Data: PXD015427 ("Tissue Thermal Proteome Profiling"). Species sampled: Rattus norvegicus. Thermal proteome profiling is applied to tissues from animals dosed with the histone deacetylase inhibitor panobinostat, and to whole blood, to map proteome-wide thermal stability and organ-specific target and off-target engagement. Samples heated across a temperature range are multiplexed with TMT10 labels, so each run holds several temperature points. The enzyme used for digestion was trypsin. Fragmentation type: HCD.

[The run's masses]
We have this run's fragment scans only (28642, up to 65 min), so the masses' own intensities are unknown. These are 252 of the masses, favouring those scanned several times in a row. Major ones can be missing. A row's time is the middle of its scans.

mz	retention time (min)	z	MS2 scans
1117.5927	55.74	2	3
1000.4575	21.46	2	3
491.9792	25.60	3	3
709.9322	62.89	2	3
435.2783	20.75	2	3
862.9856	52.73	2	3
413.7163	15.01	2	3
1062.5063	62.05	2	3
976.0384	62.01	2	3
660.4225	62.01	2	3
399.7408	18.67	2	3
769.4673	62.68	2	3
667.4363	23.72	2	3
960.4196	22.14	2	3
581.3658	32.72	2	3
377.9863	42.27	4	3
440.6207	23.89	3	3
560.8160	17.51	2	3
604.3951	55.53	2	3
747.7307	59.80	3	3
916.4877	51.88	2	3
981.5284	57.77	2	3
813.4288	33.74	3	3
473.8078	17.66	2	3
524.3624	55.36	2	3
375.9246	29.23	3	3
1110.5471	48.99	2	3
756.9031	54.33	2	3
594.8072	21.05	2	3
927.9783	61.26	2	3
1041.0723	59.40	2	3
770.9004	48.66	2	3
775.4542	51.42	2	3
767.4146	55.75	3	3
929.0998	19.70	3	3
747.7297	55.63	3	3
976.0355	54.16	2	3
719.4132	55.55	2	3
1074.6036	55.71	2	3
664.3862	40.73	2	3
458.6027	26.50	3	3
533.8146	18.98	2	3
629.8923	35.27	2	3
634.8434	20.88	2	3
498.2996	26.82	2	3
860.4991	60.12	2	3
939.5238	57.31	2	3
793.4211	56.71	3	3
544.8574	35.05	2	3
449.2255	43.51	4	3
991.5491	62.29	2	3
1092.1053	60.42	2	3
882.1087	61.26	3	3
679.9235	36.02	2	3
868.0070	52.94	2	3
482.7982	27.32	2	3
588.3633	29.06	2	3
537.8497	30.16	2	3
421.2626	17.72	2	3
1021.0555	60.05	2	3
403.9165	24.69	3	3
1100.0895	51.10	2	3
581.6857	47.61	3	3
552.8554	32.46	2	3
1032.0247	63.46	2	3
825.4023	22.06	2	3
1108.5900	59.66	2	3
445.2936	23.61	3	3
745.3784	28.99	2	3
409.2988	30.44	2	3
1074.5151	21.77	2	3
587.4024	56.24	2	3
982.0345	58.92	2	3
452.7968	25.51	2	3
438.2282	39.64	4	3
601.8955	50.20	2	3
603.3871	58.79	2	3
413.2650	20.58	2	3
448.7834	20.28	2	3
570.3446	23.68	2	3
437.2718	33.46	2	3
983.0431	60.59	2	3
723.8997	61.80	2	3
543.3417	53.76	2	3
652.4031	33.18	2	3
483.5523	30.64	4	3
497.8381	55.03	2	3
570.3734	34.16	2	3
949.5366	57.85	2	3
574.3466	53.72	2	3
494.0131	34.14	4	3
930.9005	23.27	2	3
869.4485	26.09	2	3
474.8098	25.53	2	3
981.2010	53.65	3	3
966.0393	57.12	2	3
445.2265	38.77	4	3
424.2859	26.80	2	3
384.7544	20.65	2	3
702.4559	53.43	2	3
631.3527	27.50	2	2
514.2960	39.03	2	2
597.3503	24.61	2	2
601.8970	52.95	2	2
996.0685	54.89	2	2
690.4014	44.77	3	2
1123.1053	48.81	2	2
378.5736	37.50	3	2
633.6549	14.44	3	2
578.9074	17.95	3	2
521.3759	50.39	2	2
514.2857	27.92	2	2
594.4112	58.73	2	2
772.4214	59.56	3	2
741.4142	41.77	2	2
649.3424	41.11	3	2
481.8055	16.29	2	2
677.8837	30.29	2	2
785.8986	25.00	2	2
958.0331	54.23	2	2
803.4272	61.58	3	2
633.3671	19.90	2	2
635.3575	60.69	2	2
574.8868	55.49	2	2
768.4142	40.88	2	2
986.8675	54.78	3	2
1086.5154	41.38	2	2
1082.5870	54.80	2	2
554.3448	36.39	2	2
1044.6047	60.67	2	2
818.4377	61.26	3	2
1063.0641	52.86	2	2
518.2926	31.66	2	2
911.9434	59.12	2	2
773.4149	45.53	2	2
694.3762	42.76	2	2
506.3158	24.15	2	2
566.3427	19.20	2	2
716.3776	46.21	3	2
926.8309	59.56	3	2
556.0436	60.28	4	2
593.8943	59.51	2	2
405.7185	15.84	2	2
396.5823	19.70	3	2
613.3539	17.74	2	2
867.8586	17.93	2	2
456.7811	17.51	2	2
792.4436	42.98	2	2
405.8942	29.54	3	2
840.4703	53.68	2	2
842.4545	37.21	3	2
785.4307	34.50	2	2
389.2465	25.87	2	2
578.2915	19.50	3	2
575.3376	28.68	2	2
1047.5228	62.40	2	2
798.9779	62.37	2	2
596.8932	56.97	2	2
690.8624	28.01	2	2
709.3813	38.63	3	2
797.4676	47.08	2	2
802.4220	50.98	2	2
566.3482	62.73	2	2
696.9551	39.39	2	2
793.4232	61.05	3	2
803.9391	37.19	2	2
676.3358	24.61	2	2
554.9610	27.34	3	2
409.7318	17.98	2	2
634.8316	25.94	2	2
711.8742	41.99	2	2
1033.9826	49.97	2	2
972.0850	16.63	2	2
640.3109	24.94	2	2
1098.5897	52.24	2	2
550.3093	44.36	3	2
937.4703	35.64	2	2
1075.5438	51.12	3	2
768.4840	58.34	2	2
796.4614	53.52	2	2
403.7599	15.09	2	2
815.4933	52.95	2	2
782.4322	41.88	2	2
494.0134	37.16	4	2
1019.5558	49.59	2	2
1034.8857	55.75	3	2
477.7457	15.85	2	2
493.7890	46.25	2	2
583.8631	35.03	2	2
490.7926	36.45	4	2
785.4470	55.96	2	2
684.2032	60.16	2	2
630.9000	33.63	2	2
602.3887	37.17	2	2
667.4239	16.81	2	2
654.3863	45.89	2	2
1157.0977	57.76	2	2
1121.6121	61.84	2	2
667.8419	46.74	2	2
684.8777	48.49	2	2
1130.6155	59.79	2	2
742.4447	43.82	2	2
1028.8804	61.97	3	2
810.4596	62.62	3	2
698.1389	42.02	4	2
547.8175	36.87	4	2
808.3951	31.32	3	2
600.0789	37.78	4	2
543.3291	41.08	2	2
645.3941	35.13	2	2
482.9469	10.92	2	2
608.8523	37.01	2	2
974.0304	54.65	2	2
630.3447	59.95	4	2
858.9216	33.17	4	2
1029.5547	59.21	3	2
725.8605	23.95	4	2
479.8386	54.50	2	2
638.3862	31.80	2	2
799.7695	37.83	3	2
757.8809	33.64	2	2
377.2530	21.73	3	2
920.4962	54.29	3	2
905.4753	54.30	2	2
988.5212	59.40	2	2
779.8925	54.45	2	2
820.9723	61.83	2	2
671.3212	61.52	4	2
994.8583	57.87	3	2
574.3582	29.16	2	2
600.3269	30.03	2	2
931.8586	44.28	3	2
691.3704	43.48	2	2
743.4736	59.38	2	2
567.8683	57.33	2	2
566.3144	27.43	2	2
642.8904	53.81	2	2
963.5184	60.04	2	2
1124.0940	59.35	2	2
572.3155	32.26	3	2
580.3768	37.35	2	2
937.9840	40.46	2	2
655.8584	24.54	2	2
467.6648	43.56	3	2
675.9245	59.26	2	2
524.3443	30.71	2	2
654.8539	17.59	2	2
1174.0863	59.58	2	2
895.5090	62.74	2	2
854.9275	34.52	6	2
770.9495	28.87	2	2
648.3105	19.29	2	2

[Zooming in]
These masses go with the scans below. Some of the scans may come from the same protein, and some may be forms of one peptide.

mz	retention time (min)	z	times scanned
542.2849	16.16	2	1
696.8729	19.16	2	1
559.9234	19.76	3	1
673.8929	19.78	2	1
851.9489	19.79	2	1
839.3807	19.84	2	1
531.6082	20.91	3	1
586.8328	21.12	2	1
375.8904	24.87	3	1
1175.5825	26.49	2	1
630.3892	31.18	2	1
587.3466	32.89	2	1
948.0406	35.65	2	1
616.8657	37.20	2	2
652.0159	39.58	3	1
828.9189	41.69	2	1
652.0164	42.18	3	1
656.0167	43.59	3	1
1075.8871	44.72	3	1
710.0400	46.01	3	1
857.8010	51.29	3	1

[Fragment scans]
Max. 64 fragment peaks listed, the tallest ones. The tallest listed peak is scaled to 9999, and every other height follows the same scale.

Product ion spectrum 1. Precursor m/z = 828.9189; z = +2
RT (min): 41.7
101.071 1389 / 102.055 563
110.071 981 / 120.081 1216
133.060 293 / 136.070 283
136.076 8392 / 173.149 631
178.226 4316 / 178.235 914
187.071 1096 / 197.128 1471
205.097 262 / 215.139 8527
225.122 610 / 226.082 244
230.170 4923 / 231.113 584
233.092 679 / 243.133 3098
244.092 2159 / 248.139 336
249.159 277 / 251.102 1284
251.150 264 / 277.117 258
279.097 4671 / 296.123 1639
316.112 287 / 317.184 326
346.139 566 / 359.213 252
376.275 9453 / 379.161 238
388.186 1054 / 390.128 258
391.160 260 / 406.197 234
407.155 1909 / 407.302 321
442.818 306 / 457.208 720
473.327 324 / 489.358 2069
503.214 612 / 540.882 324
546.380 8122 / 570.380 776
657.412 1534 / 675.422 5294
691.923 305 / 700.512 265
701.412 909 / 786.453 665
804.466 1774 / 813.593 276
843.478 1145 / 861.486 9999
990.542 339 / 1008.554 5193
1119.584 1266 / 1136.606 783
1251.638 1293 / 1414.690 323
Possible sequences:
- EIYDQFGEEGLK[TMT6plex] | 99%
What each peak is: y6 at 861.486, y1 at 376.275, a2 at 215.139, Y immonium at 136.076, y3 at 546.380, y4 at 675.422, y7 at 1008.554, intact tag at 230.170, internal YD at 279.097, b2 at 243.133, internal DQ at 244.092, y2 at 489.358, internal YDQ at 407.155, y5 at 804.466, y4-H2O at 657.412, Q immonium at 101.071, y9 at 1251.638, internal YD-CO at 251.102, y8-NH3 at 1119.584, F immonium at 120.081, y6-H2O at 843.478, internal GE at 187.071, b3-H2O at 388.186, y8 at 1136.606, y5-H2O at 786.453, b4-H2O at 503.214, b2-H2O at 225.122, a1 at 102.055, y7-H2O at 990.542, y10 at 1414.690, internal GEE at 316.112, internal FG at 205.097, internal DQF at 391.160, b3 at 406.197

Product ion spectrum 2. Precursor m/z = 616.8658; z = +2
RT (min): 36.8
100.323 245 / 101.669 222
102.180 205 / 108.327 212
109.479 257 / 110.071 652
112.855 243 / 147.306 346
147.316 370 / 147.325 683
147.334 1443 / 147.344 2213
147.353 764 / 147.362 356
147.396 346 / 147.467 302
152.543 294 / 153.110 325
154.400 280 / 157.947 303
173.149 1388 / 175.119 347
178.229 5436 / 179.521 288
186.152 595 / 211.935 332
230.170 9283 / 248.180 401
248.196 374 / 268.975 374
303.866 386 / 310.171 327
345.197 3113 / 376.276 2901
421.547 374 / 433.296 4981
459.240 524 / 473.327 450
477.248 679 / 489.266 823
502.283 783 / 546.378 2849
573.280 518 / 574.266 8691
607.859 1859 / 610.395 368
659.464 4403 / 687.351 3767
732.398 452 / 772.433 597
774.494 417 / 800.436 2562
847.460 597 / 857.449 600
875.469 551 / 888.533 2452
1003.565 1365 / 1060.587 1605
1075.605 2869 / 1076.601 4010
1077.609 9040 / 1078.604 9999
Possible sequences:
- [TMT6plex]-DNN[Deamidated]LLGK[TMT6plex] | 99%
What each peak is: intact tag at 230.170, b3 at 574.266, y2 at 433.296, y4 at 659.464, b4 at 687.351, b1 at 345.197, y1 at 376.276, y3 at 546.378, b5 at 800.436, y6 at 888.533, prec-H2O^2 at 607.859, b6 at 857.449, a5 at 772.433, b2 at 459.240, y5 at 774.494

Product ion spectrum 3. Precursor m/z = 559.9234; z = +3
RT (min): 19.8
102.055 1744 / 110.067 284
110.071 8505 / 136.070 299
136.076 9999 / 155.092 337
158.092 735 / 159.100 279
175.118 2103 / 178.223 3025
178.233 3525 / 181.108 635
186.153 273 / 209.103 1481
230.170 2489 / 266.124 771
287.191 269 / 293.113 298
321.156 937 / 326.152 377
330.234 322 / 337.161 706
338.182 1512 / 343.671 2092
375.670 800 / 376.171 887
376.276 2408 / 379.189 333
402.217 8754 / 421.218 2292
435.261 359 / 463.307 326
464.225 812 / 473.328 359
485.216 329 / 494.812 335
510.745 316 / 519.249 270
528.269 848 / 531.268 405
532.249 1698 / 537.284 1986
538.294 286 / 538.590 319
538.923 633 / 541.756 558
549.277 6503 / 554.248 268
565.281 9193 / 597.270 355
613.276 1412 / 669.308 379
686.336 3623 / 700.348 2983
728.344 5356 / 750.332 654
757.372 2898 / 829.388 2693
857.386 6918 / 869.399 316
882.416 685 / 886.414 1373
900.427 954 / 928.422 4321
Possible sequences:
- [TMT6plex]-GDYYEAHQM[Oxidation]YR | 99%
What each peak is: Y immonium at 136.076, b3 at 565.281, b2 at 402.217, H immonium at 110.071, b5 at 857.386, y4-CH4SO at 549.277, b4 at 728.344, b6 at 928.422, y5-CH4SO at 686.336, a4 at 700.348, y6-CH4SO at 757.372, a5 at 829.388, intact tag at 230.170, y3-CH4SO at 421.218, y1 at 175.118, y5-CH4SO^2 at 343.671, a3 at 537.284, E immonium at 102.055, y2 at 338.182, internal AH at 209.103, y4 at 613.276, y7-CH4SO at 886.414, a6 at 900.427, y2-NH3 at 321.156, y5^2 at 375.670, internal HQ at 266.124, y1-NH3 at 158.092, internal AHQ at 337.161, y5 at 750.332, internal AH-CO at 181.108, b8^2 at 597.270, y3 at 485.216, prec-CH4SO^3 at 538.590, internal YE at 293.113, b1 at 287.191, prec-NH3^3 at 554.248

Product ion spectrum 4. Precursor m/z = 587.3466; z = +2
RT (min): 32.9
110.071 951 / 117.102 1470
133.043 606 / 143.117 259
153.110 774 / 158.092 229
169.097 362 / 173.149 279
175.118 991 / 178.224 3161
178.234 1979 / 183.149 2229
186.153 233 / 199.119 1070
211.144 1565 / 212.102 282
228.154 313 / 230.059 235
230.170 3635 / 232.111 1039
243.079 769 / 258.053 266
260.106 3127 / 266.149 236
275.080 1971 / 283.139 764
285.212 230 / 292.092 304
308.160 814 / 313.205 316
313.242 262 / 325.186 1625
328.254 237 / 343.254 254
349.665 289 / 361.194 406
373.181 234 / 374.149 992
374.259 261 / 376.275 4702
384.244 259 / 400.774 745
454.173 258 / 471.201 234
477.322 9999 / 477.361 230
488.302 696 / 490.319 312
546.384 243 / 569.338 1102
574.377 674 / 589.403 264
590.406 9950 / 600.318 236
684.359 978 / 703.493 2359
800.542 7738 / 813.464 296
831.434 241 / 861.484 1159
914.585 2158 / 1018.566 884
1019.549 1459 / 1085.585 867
Possible sequences:
- VC[Carbamidomethyl]NPIITK[TMT6plex] | 99%
What each peak is: y2 at 477.322, y3 at 590.406, y5 at 800.542, y1 at 376.275, intact tag at 230.170, b2 at 260.106, y4 at 703.493, internal PI-CO at 183.149, y6 at 914.585, internal C[Carbamidomethyl]N at 275.080, internal NPI at 325.186, internal PI at 211.144, a2 at 232.111, b3 at 374.149, y5^2 at 400.774, C(cam) immonium at 133.043, internal NP at 212.102, b4-NH3 at 454.173, b4 at 471.201

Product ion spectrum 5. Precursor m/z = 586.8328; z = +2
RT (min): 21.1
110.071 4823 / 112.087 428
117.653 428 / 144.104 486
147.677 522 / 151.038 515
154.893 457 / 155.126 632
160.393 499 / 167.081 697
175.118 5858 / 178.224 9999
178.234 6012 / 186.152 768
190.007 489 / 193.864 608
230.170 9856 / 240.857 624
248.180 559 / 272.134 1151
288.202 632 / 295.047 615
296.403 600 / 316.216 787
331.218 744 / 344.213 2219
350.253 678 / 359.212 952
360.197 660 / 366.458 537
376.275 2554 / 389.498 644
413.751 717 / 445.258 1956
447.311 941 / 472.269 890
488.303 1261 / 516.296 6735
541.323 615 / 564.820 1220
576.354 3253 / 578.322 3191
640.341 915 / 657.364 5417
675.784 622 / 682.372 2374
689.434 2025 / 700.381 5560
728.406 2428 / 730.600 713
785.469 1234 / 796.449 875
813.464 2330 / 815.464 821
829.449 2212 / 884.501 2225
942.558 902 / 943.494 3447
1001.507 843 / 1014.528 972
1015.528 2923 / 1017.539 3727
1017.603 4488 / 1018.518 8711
Possible sequences:
- [TMT6plex]-NTAPSLANR | 99%
What each peak is: intact tag at 230.170, b3 at 516.296, y1 at 175.118, b5 at 700.381, y6 at 657.364, prec-NH3^2 at 578.322, y7 at 728.406, b5-H2O at 682.372, b6 at 813.464, b7 at 884.501, b1 at 344.213, y8 at 829.449, b2 at 445.258, a3 at 488.303, a6 at 785.469, y2-NH3 at 272.134, y6-NH3 at 640.341, a1 at 316.216, y3 at 360.197, R-NH3 immonium at 112.087

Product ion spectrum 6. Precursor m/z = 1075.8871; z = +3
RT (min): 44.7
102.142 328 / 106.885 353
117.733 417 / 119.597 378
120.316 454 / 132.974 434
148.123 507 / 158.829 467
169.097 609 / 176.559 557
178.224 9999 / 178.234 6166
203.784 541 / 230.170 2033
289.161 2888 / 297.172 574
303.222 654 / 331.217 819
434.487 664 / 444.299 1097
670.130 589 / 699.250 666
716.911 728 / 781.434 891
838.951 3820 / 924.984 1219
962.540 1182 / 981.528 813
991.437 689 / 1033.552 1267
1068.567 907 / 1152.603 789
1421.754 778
Possible sequences:
- [TMT6plex]-TITSQWK[TMT6plex]EEDATLSSPAVVM[Oxidation]PTM[Oxidation]GR | 90%
What each peak is: b10^2 at 838.951, intact tag at 230.170, b12^2 at 924.984, b2 at 444.299, b15^2 at 1068.567, b9^2 at 781.434, b1 at 331.217, b13^2 at 981.528, b17^2 at 1152.603, b8^2 at 716.911, a1 at 303.222

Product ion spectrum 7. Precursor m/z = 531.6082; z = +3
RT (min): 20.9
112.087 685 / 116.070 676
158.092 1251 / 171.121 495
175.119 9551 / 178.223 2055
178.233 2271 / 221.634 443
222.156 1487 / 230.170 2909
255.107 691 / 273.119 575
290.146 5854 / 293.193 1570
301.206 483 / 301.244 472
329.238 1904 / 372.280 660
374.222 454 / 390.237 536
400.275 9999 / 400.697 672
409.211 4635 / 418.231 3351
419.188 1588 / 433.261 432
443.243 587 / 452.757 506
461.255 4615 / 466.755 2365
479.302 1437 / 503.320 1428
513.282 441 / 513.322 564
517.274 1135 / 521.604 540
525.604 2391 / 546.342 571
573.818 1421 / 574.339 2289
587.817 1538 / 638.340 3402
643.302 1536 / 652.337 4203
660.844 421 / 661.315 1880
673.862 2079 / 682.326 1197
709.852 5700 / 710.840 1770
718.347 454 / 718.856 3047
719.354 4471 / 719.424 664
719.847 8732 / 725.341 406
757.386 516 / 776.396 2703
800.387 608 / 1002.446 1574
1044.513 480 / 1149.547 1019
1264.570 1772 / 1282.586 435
Possible sequences:
- [TMT6plex]-GSSLSDREIEDR | 99%
What each peak is: y1 at 175.119, y2 at 290.146, b11^2 at 709.852, y6^2 at 409.211, b3 at 461.255, b10^2 at 652.337, intact tag at 230.170, b6 at 776.396, prec-H2O^3 at 525.604, b7^2 at 466.755, b4 at 574.339, y5 at 661.315, y3 at 419.188, y8-NH3 at 1002.446, b9^2 at 587.817, y5-H2O at 643.302, y1-NH3 at 158.092, R-NH3 immonium at 112.087, y6-NH3^2 at 400.697, y6-NH3 at 800.387, b3-H2O at 443.243, y2-NH3 at 273.119, a4 at 546.342, b8-NH3 at 1044.513, b2 at 374.222, a3 at 433.261

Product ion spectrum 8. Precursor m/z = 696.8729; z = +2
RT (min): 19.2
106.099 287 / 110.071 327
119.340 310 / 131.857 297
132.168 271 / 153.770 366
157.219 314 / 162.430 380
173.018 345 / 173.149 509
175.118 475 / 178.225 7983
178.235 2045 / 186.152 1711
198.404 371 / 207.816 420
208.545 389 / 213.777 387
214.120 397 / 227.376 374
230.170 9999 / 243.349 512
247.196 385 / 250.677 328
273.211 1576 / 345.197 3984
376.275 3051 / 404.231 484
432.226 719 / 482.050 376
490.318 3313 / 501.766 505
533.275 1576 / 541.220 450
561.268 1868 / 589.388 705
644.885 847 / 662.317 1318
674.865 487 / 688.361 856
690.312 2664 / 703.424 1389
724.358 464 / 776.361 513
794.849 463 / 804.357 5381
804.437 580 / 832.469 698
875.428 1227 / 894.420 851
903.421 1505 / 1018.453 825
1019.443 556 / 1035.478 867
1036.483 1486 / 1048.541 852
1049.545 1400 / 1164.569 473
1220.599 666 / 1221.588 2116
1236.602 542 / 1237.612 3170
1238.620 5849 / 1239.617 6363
Possible sequences:
- [TMT6plex]-DSEENVNK[TMT6plex] | 99%
What each peak is: intact tag at 230.170, b5 at 804.357, b1 at 345.197, y2 at 490.318, y1 at 376.275, b4 at 690.312, b3 at 561.268, a3 at 533.275, b6 at 903.421, y4 at 703.424, a4 at 662.317, a6 at 875.428, prec-NH3^2 at 688.361, y7 at 1048.541, b2 at 432.226, y3 at 589.388, y5 at 832.469, a5 at 776.361, a2 at 404.231

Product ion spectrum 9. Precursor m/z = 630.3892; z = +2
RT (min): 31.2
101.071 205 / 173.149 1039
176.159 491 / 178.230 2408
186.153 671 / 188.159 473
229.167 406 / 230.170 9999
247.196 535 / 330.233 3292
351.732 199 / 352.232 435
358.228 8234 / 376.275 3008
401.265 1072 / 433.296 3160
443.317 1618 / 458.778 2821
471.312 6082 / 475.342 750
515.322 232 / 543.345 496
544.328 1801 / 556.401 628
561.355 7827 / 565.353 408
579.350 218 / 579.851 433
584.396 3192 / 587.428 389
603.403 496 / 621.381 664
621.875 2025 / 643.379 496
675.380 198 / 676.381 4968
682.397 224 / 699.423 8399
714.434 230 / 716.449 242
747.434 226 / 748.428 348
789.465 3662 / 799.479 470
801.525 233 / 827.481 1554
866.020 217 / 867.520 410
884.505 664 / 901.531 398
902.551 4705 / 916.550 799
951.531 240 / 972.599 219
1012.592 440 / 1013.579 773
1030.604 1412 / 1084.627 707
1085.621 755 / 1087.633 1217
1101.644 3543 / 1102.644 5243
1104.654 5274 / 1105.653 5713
Possible sequences:
- [TMT6plex]-QLIDQGK[TMT6plex] | 99%
What each peak is: intact tag at 230.170, b4 at 699.423, b1 at 358.228, y3 at 561.355, b2 at 471.312, y4 at 676.381, y6 at 902.551, y5 at 789.465, a1 at 330.233, b3 at 584.396, y2 at 433.296, y1 at 376.275, prec-NH3^2 at 621.875, y3-NH3 at 544.328, a2 at 443.317, b5 at 827.481, prec-H2O^2 at 621.381, b6 at 884.505, a3 at 556.401, y3-H2O at 543.345, b4-NH3 at 682.397, Q immonium at 101.071
Probably co-isolated: [TMT6plex]-K[TMT6plex]VDDLQQQVK[TMT6plex], 3+, precursor 630.05. Ions: y2 at 475.342, y3 at 603.403, b3 at 801.525, b4 at 916.550, y6 at 972.599, y7 at 1087.633

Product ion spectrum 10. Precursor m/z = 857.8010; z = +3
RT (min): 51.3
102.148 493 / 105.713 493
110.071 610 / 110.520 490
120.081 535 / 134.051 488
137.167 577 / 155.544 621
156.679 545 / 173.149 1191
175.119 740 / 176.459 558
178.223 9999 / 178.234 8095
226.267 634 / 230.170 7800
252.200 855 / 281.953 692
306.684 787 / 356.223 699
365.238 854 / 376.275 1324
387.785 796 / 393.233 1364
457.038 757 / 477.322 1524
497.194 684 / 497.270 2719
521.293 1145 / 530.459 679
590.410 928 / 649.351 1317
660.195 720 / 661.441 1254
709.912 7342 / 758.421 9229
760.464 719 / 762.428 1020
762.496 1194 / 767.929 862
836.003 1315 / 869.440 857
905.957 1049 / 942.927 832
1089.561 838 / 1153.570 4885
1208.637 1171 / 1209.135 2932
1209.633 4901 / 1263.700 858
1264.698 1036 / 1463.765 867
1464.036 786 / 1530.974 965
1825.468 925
Possible sequences:
- [TMT6plex]-YQQLFEDIRGQSDTAITK[TMT6plex] | 99%
What each peak is: y12-H2O^2 at 758.421, intact tag at 230.170, y11^2 at 709.912, b7 at 1153.570, y2 at 477.322, b1 at 393.233, y1 at 376.275, b3 at 649.351, y4 at 661.441, y5 at 762.496, b2 at 521.293, b4 at 762.428, y3 at 590.410, a1 at 365.238, b17-H2O^2 at 1089.561, F immonium at 120.081

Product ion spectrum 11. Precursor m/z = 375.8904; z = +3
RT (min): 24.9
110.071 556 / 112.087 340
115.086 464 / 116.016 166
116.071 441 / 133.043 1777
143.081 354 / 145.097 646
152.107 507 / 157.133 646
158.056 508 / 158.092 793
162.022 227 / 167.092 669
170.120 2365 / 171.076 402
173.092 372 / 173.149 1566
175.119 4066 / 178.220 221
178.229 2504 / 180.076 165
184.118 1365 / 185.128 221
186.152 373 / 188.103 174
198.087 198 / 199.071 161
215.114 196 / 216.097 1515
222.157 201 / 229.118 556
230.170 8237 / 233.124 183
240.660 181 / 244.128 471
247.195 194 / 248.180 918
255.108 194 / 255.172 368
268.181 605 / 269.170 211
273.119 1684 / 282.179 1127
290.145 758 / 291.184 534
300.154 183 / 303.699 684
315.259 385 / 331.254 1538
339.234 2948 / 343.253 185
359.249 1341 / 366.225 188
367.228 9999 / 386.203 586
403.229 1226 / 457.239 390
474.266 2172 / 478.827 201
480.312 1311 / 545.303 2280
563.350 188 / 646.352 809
Possible sequences:
- [TMT6plex]-HLTAALDR | 99%
What each peak is: b1 at 367.228, intact tag at 230.170, y1 at 175.119, a1 at 339.234, y5 at 545.303, y4 at 474.266, y2-NH3 at 273.119, b1^2 at 184.118, b2 at 480.312, y3 at 403.229, b3-H2O^2 at 282.179, y6 at 646.352, y1-NH3 at 158.092, y2 at 290.145, internal AL-CO at 157.133, internal TA-CO at 145.097, y3-NH3 at 386.203, H immonium at 110.071, internal LD at 229.118, b3^2 at 291.184, internal TAA at 244.128, internal AA-CO at 115.086, y4-NH3 at 457.239, internal TA at 173.092, internal AA at 143.081, R-NH3 immonium at 112.087, internal AL at 185.128, b3-H2O at 563.350, internal ALD at 300.154, b2^2 at 240.660

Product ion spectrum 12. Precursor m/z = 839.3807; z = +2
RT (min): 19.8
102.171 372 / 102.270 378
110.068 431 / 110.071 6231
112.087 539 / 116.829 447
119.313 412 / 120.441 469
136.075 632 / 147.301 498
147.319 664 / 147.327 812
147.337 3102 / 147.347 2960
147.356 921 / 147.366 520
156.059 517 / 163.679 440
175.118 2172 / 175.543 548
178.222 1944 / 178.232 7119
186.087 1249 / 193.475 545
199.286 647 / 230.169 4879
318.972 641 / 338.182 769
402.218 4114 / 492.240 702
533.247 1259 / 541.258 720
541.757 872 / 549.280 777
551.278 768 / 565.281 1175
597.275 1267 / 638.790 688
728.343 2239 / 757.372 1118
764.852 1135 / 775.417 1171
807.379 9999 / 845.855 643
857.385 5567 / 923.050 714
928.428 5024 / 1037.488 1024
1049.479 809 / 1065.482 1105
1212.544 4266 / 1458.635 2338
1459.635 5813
Same neutral mass as scan 3, at another charge and at about the same time. The peaks in common include that scan's b2, b3, b4, b5, b6, b8^2, y1 and y2.
Possible sequences:
- [TMT6plex]-GDYYEAHQM[Oxidation]YR | 99%
What each peak is: prec-CH4SO^2 at 807.379, H immonium at 110.071, b5 at 857.385, b6 at 928.428, intact tag at 230.169, y9-CH4SO at 1212.544, b2 at 402.218, b4 at 728.343, y1 at 175.118, b8^2 at 597.275, b7^2 at 533.247, b3 at 565.281, y6-CH4SO at 757.372, b7 at 1065.482, a7 at 1037.488, y8-CH4SO at 1049.479, y4-CH4SO at 549.280, y2 at 338.182, Y immonium at 136.075, R-NH3 immonium at 112.087

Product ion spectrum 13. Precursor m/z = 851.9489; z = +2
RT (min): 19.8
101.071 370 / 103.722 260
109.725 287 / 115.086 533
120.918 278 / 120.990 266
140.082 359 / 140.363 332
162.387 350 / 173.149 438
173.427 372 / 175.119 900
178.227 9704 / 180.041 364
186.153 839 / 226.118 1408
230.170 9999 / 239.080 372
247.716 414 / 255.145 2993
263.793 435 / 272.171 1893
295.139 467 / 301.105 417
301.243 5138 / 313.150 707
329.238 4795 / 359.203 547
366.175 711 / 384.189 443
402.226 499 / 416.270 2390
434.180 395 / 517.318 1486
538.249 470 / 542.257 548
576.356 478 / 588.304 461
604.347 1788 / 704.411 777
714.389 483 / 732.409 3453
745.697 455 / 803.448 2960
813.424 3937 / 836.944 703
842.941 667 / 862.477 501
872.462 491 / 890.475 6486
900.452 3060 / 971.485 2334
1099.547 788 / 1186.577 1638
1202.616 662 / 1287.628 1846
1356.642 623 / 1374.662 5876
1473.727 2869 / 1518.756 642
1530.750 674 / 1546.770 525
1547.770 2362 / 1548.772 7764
Possible sequences:
- [TMT6plex]-VSTSQASPQSAASPR | 99%
What each peak is: intact tag at 230.170, b7 at 890.475, y14 at 1374.662, a1 at 301.243, b1 at 329.238, y8 at 813.424, b5 at 732.409, y9 at 900.452, y2-NH3 at 255.145, b6 at 803.448, b2 at 416.270, y10 at 971.485, y2 at 272.171, y13 at 1287.628, b4 at 604.347, y12 at 1186.577, b3 at 517.318, internal PQ at 226.118, y1 at 175.119, y11 at 1099.547, a5 at 704.411, internal SPQ at 313.150, prec-H2O^2 at 842.941, b10 at 1202.616, y14-H2O at 1356.642, internal PQSAAS at 542.257, y3 at 359.203, a7 at 862.477, b7-H2O at 872.462, b5-H2O at 714.389, a4 at 576.356, internal SPQ-H2O at 295.139, y6 at 588.304, internal QASP at 384.189, Q immonium at 101.071

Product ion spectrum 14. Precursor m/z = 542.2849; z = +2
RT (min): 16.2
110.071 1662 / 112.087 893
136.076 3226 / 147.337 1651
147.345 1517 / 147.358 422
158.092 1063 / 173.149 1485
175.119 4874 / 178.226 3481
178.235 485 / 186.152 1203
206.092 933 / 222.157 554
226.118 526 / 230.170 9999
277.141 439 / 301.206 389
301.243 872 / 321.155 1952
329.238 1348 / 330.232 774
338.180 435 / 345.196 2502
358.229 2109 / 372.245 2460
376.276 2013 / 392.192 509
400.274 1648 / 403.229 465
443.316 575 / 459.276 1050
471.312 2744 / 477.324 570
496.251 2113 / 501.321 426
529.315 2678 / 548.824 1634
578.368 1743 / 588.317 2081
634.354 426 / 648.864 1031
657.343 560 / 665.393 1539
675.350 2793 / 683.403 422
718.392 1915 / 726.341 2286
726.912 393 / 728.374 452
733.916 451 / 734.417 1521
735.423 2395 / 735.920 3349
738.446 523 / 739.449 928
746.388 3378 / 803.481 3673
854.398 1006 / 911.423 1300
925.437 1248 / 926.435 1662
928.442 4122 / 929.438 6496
Possible sequences:
- [TMT6plex]-QTESAYR | 99%
What each peak is: intact tag at 230.170, y1 at 175.119, b5 at 746.388, Y immonium at 136.076, b4 at 675.350, y6 at 726.341, y4 at 496.251, b1 at 358.229, b3 at 588.317, y2-NH3 at 321.155, a5 at 718.392, y1-NH3 at 158.092, b2 at 459.276, R-NH3 immonium at 112.087, a1 at 330.232, b4-H2O at 657.343, y3-NH3 at 392.192, b5-H2O at 728.374, y2 at 338.180

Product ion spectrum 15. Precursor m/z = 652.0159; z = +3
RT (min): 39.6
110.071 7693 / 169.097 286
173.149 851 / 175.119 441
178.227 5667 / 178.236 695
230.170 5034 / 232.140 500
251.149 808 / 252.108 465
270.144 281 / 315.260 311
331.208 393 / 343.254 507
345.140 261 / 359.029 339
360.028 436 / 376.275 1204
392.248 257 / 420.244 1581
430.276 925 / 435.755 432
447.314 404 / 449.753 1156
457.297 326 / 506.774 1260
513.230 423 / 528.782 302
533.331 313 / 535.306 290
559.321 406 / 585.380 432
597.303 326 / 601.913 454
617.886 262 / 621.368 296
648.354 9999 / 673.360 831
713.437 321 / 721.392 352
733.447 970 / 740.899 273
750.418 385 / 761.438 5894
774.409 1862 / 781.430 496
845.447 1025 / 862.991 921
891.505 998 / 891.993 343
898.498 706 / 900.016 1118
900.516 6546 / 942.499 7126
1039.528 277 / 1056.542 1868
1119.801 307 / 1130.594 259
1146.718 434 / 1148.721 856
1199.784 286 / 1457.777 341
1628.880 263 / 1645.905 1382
Possible sequences:
- [TMT6plex]-W[Trp->Kynurenin]IDIHNPATNEVVGR | 90%
What each peak is: b3 at 648.354, H immonium at 110.071, y9 at 942.499, b4 at 761.438, intact tag at 230.170, y10 at 1056.542, y7 at 774.409, b1 at 420.244, b6^2 at 506.774, b5^2 at 449.753, y8 at 845.447, a4 at 733.447, y4 at 430.276, y6 at 673.360, internal IH at 251.149, b5 at 898.498, y2 at 232.140, internal HN at 252.108, y1 at 175.119, internal PATNE at 513.230, y5 at 559.321, y3 at 331.208, y11^2 at 597.303, b2 at 533.331, internal PA at 169.097, internal PAT at 270.144, internal TNE at 345.140, a1 at 392.248

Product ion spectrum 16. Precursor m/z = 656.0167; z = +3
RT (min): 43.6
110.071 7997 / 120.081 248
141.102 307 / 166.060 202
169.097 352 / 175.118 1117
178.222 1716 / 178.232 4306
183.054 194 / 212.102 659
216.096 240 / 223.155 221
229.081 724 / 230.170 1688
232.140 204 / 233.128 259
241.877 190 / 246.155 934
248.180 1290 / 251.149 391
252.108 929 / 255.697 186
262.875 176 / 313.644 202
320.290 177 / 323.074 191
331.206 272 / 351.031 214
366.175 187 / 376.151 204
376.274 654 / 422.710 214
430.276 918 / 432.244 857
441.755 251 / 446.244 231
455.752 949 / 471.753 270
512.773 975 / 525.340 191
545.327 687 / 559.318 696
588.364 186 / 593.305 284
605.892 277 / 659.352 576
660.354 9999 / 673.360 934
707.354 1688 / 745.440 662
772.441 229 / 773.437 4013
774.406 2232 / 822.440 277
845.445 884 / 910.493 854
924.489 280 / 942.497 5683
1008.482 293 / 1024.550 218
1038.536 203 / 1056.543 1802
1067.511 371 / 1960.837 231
Relative to scan 15, this peptide measures about 12.00 Da heavier. Recurring here: that scan's y3, y4, y5, y6, y7, y8, y9 and y10. Shifted by that mass: scan 15's b1 to 432.244, b2 to 545.327, b3 to 660.354, b4 to 773.437, b5 to 910.493.
Possible sequences:
- [TMT6plex]-W[Oxidation]IDIHNPATNEVVGR | 90%
What each peak is: b3 at 660.354, H immonium at 110.071, y9 at 942.497, b4 at 773.437, y7 at 774.406, y10 at 1056.543, intact tag at 230.170, y1 at 175.118, b6^2 at 512.773, b5^2 at 455.752, y6 at 673.360, internal HN at 252.108, y4 at 430.276, y8 at 845.445, b1 at 432.244, b5 at 910.493, y5 at 559.318, b2 at 545.327, a4 at 745.440, internal NP at 212.102, internal IH at 251.149, internal PA at 169.097, internal PA-CO at 141.102, y9-H2O at 924.489, y3 at 331.206, y9^2 at 471.753, internal TN at 216.096, internal IH-CO at 223.155, y2 at 232.140, y10-H2O at 1038.536, internal DIH at 366.175

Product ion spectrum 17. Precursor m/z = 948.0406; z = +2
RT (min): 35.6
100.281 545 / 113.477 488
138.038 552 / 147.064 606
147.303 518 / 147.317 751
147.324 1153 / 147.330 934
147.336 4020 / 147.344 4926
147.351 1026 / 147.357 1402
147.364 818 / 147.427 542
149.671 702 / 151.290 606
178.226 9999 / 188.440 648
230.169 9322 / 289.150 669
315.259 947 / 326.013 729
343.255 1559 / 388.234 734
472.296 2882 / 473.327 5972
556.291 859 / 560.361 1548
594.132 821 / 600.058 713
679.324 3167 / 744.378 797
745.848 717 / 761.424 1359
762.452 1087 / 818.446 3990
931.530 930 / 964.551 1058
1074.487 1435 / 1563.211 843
Possible sequences:
- [TMT6plex]-IESTTGITTTTSPK[TMT6plex] | 99%
What each peak is: intact tag at 230.169, y2 at 473.327, b6 at 818.446, b2 at 472.296, b1 at 343.255, y3 at 560.361, b5 at 761.424, y5 at 762.452, y7 at 964.551, a1 at 315.259, b7 at 931.530

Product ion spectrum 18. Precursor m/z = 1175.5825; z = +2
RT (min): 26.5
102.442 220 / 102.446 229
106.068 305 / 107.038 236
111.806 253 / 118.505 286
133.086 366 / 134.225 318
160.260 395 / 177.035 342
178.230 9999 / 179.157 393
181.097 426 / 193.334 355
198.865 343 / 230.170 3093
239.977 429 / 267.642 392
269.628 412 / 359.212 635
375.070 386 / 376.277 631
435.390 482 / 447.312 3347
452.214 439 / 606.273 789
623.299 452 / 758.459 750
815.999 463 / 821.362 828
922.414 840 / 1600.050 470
Possible sequences:
- [TMT6plex]-ESC[Carbamidomethyl]QSTVQQEDAPVDAK[TMT6plex] | 90%
What each peak is: y2 at 447.312, intact tag at 230.170, b6 at 922.414, b5 at 821.362, b3 at 606.273, y5 at 758.459, b1 at 359.212, y1 at 376.277

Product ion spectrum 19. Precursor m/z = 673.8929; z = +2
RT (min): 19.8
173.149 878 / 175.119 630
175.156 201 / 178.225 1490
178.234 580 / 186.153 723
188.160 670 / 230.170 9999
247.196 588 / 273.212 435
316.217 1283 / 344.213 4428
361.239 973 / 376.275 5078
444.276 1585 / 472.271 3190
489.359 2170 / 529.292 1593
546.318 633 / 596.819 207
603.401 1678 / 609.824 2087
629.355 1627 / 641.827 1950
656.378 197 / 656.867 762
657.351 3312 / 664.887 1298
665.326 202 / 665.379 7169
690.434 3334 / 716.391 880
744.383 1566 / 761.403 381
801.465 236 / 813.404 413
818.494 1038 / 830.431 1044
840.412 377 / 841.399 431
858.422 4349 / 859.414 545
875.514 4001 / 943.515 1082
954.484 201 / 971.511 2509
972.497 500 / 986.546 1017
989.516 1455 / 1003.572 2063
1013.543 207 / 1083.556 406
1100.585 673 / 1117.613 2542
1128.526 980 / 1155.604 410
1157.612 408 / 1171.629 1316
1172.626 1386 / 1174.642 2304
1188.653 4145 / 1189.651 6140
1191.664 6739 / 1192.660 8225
Possible sequences:
- [TMT6plex]-NQGQSNLK[TMT6plex] | 99%
What each peak is: intact tag at 230.170, prec-NH3^2 at 665.379, y1 at 376.275, b1 at 344.213, b6 at 858.422, y6 at 875.514, y4 at 690.434, b4 at 657.351, b2 at 472.271, b7 at 971.511, y2 at 489.359, y7 at 1003.572, y3 at 603.401, a4 at 629.355, b3 at 529.292, a2 at 444.276, b5 at 744.383, prec-H2O^2 at 664.887, a1 at 316.217, a7 at 943.515, a6 at 830.431, y5 at 818.494, y7-NH3 at 986.546, a5 at 716.391, b6-NH3 at 841.399, b6-H2O at 840.412, y5-NH3 at 801.465, b7-NH3 at 954.484

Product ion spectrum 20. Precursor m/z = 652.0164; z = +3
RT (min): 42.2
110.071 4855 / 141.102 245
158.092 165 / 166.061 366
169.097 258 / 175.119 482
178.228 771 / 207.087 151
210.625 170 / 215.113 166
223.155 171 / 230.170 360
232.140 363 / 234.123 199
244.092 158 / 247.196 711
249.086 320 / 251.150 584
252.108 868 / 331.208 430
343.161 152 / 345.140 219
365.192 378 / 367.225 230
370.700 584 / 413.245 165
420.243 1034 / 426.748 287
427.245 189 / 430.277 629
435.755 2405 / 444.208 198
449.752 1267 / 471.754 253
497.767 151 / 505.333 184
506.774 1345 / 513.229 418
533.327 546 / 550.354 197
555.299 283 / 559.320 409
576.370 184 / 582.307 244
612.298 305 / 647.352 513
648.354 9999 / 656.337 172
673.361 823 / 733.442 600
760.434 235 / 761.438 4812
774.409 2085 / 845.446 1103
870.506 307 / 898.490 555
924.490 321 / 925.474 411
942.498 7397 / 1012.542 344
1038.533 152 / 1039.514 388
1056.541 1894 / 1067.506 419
Same precursor as scan 15, but 3 min later. Recurring here: that scan's y3, y4, y5, y6, y7, y8, y9 and y10.
Possible sequences:
- [TMT6plex]-W[Trp->Kynurenin]IDIHNPATNEVVGR | 90%
What each peak is: b3 at 648.354, y9 at 942.498, H immonium at 110.071, b4 at 761.438, y7 at 774.409, y10 at 1056.541, b6^2 at 506.774, b5^2 at 449.752, y8 at 845.446, b1 at 420.243, internal HN at 252.108, y6 at 673.361, y4 at 430.277, a4 at 733.442, internal IH at 251.150, b5 at 898.490, b2 at 533.327, y1 at 175.119, y3 at 331.208, internal PATNE at 513.229, y9-NH3 at 925.474, y5 at 559.320, y10-NH3 at 1039.514, internal IHN at 365.192, y2 at 232.140, intact tag at 230.170, b6 at 1012.542, y9-H2O at 924.490, a5 at 870.506, internal PATNEV at 612.298, b7^2 at 555.299, internal PA at 169.097, y9^2 at 471.754, internal PA-CO at 141.102, b8-NH3^2 at 582.307, internal TNE at 345.140, internal TNEV at 444.208, a2 at 505.333, y6-NH3 at 656.337, internal IH-CO at 223.155, y2-NH3 at 215.113, y4-NH3 at 413.245, y1-NH3 at 158.092, internal NE at 244.092, internal NEV at 343.161, y10-H2O at 1038.533, b6-H2O^2 at 497.767

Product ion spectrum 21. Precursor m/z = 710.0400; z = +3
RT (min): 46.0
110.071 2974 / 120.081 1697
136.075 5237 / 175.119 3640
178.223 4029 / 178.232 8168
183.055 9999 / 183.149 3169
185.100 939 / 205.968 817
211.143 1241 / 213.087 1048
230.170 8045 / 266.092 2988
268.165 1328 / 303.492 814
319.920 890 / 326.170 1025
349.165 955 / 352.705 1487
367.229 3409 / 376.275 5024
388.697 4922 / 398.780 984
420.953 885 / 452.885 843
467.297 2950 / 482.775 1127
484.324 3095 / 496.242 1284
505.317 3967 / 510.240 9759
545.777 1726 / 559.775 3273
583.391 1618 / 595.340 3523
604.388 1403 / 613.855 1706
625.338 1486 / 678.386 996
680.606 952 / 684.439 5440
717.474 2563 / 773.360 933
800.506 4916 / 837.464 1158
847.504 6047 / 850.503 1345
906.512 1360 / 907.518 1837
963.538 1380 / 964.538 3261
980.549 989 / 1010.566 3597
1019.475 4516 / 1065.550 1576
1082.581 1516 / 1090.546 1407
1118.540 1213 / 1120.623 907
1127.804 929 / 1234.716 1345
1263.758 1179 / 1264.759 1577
Possible sequences:
- [TMT6plex]-RGW[Dioxidation]DENVYYTVPLVR | 85%
- something else | 15%
What each peak is: b6^2 at 510.240, intact tag at 230.170, y7 at 847.504, y6 at 684.439, Y immonium at 136.075, b4^2 at 388.697, b6 at 1019.475, y1 at 175.119, y8 at 1010.566, b7^2 at 559.775, y4 at 484.324, y4-NH3 at 467.297, y5 at 583.391, a7 at 1090.546, b7 at 1118.540, b10^2 at 773.360

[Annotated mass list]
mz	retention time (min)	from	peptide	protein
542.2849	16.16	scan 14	[TMT6plex]-QTESAYR	Cdyl
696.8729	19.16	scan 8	[TMT6plex]-DSEENVNK[TMT6plex]	Rb1cc1
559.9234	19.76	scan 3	[TMT6plex]-GDYYEAHQM[Oxidation]YR	Get4
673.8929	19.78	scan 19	[TMT6plex]-NQGQSNLK[TMT6plex]	Pgm2
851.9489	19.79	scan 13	[TMT6plex]-VSTSQASPQSAASPR	Rb1cc1
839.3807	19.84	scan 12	[TMT6plex]-GDYYEAHQM[Oxidation]YR	Get4
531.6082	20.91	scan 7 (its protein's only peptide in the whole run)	[TMT6plex]-GSSLSDREIEDR	Dync2i1 (rests on one peptide)
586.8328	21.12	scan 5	[TMT6plex]-NTAPSLANR	Cdyl
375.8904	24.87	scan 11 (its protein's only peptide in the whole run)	[TMT6plex]-HLTAALDR	Ttc7b (rests on one peptide)
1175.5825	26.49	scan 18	[TMT6plex]-ESC[Carbamidomethyl]QSTVQQEDAPVDAK[TMT6plex]	Rb1cc1
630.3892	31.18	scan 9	[TMT6plex]-QLIDQGK[TMT6plex]	Pgm2
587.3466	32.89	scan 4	VC[Carbamidomethyl]NPIITK[TMT6plex]	Hspa8
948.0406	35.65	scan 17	[TMT6plex]-IESTTGITTTTSPK[TMT6plex]	Rb1cc1
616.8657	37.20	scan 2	[TMT6plex]-DNN[Deamidated]LLGK[TMT6plex]	Hspa8 (or a close relative)
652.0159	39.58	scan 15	[TMT6plex]-W[Trp->Kynurenin]IDIHNPATNEVVGR	Aldh6a1
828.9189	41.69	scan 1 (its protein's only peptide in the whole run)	EIYDQFGEEGLK[TMT6plex]	Dnajb4 (rests on one peptide)
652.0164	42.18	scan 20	[TMT6plex]-W[Trp->Kynurenin]IDIHNPATNEVVGR	Aldh6a1
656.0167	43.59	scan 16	[TMT6plex]-W[Oxidation]IDIHNPATNEVVGR	Aldh6a1
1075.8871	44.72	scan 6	[TMT6plex]-TITSQWK[TMT6plex]EEDATLSSPAVVM[Oxidation]PTM[Oxidation]GR	Aldh6a1
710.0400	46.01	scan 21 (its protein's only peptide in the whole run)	[TMT6plex]-RGW[Dioxidation]DENVYYTVPLVR	Nipsnap1 (rests on one peptide)
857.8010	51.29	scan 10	[TMT6plex]-YQQLFEDIRGQSDTAITK[TMT6plex]	Mcm4

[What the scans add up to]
- Scans 2 and 4: 2 peptides of Heat shock cognate 71 kDa protein (Hspa8, P63018). These scans cover residues 452-458 and 602-609 of its 646 residues. 1 of the peptides could also come from a close relative.
- Scans 5 and 14: 2 peptides of Chromodomain Y-like protein (Cdyl, Q6AYK9). These scans cover residues 170-178 and 325-331 of its 589 residues.
- Scans 6, 15, 16 and 20: 2 peptides of Methylmalonate-semialdehyde/malonate-semialdehyde dehydrogenase [acylating], mitochondrial (Aldh6a1, Q02253). These scans cover residues 56-70 and 511-535 of its 535 residues.
- Scans 8, 13, 17 and 18: 4 peptides of RB1-inducible coiled-coil protein 1 (Rb1cc1, D3ZHK4). These scans cover residues 280-296, 640-668 and 883-890 of its 1588 residues.
- Scans 9 and 19: 2 peptides of Phosphoglucomutase 2 (Pgm2, F7FLB2). These scans cover residues 394-401 and 442-448 of its 643 residues.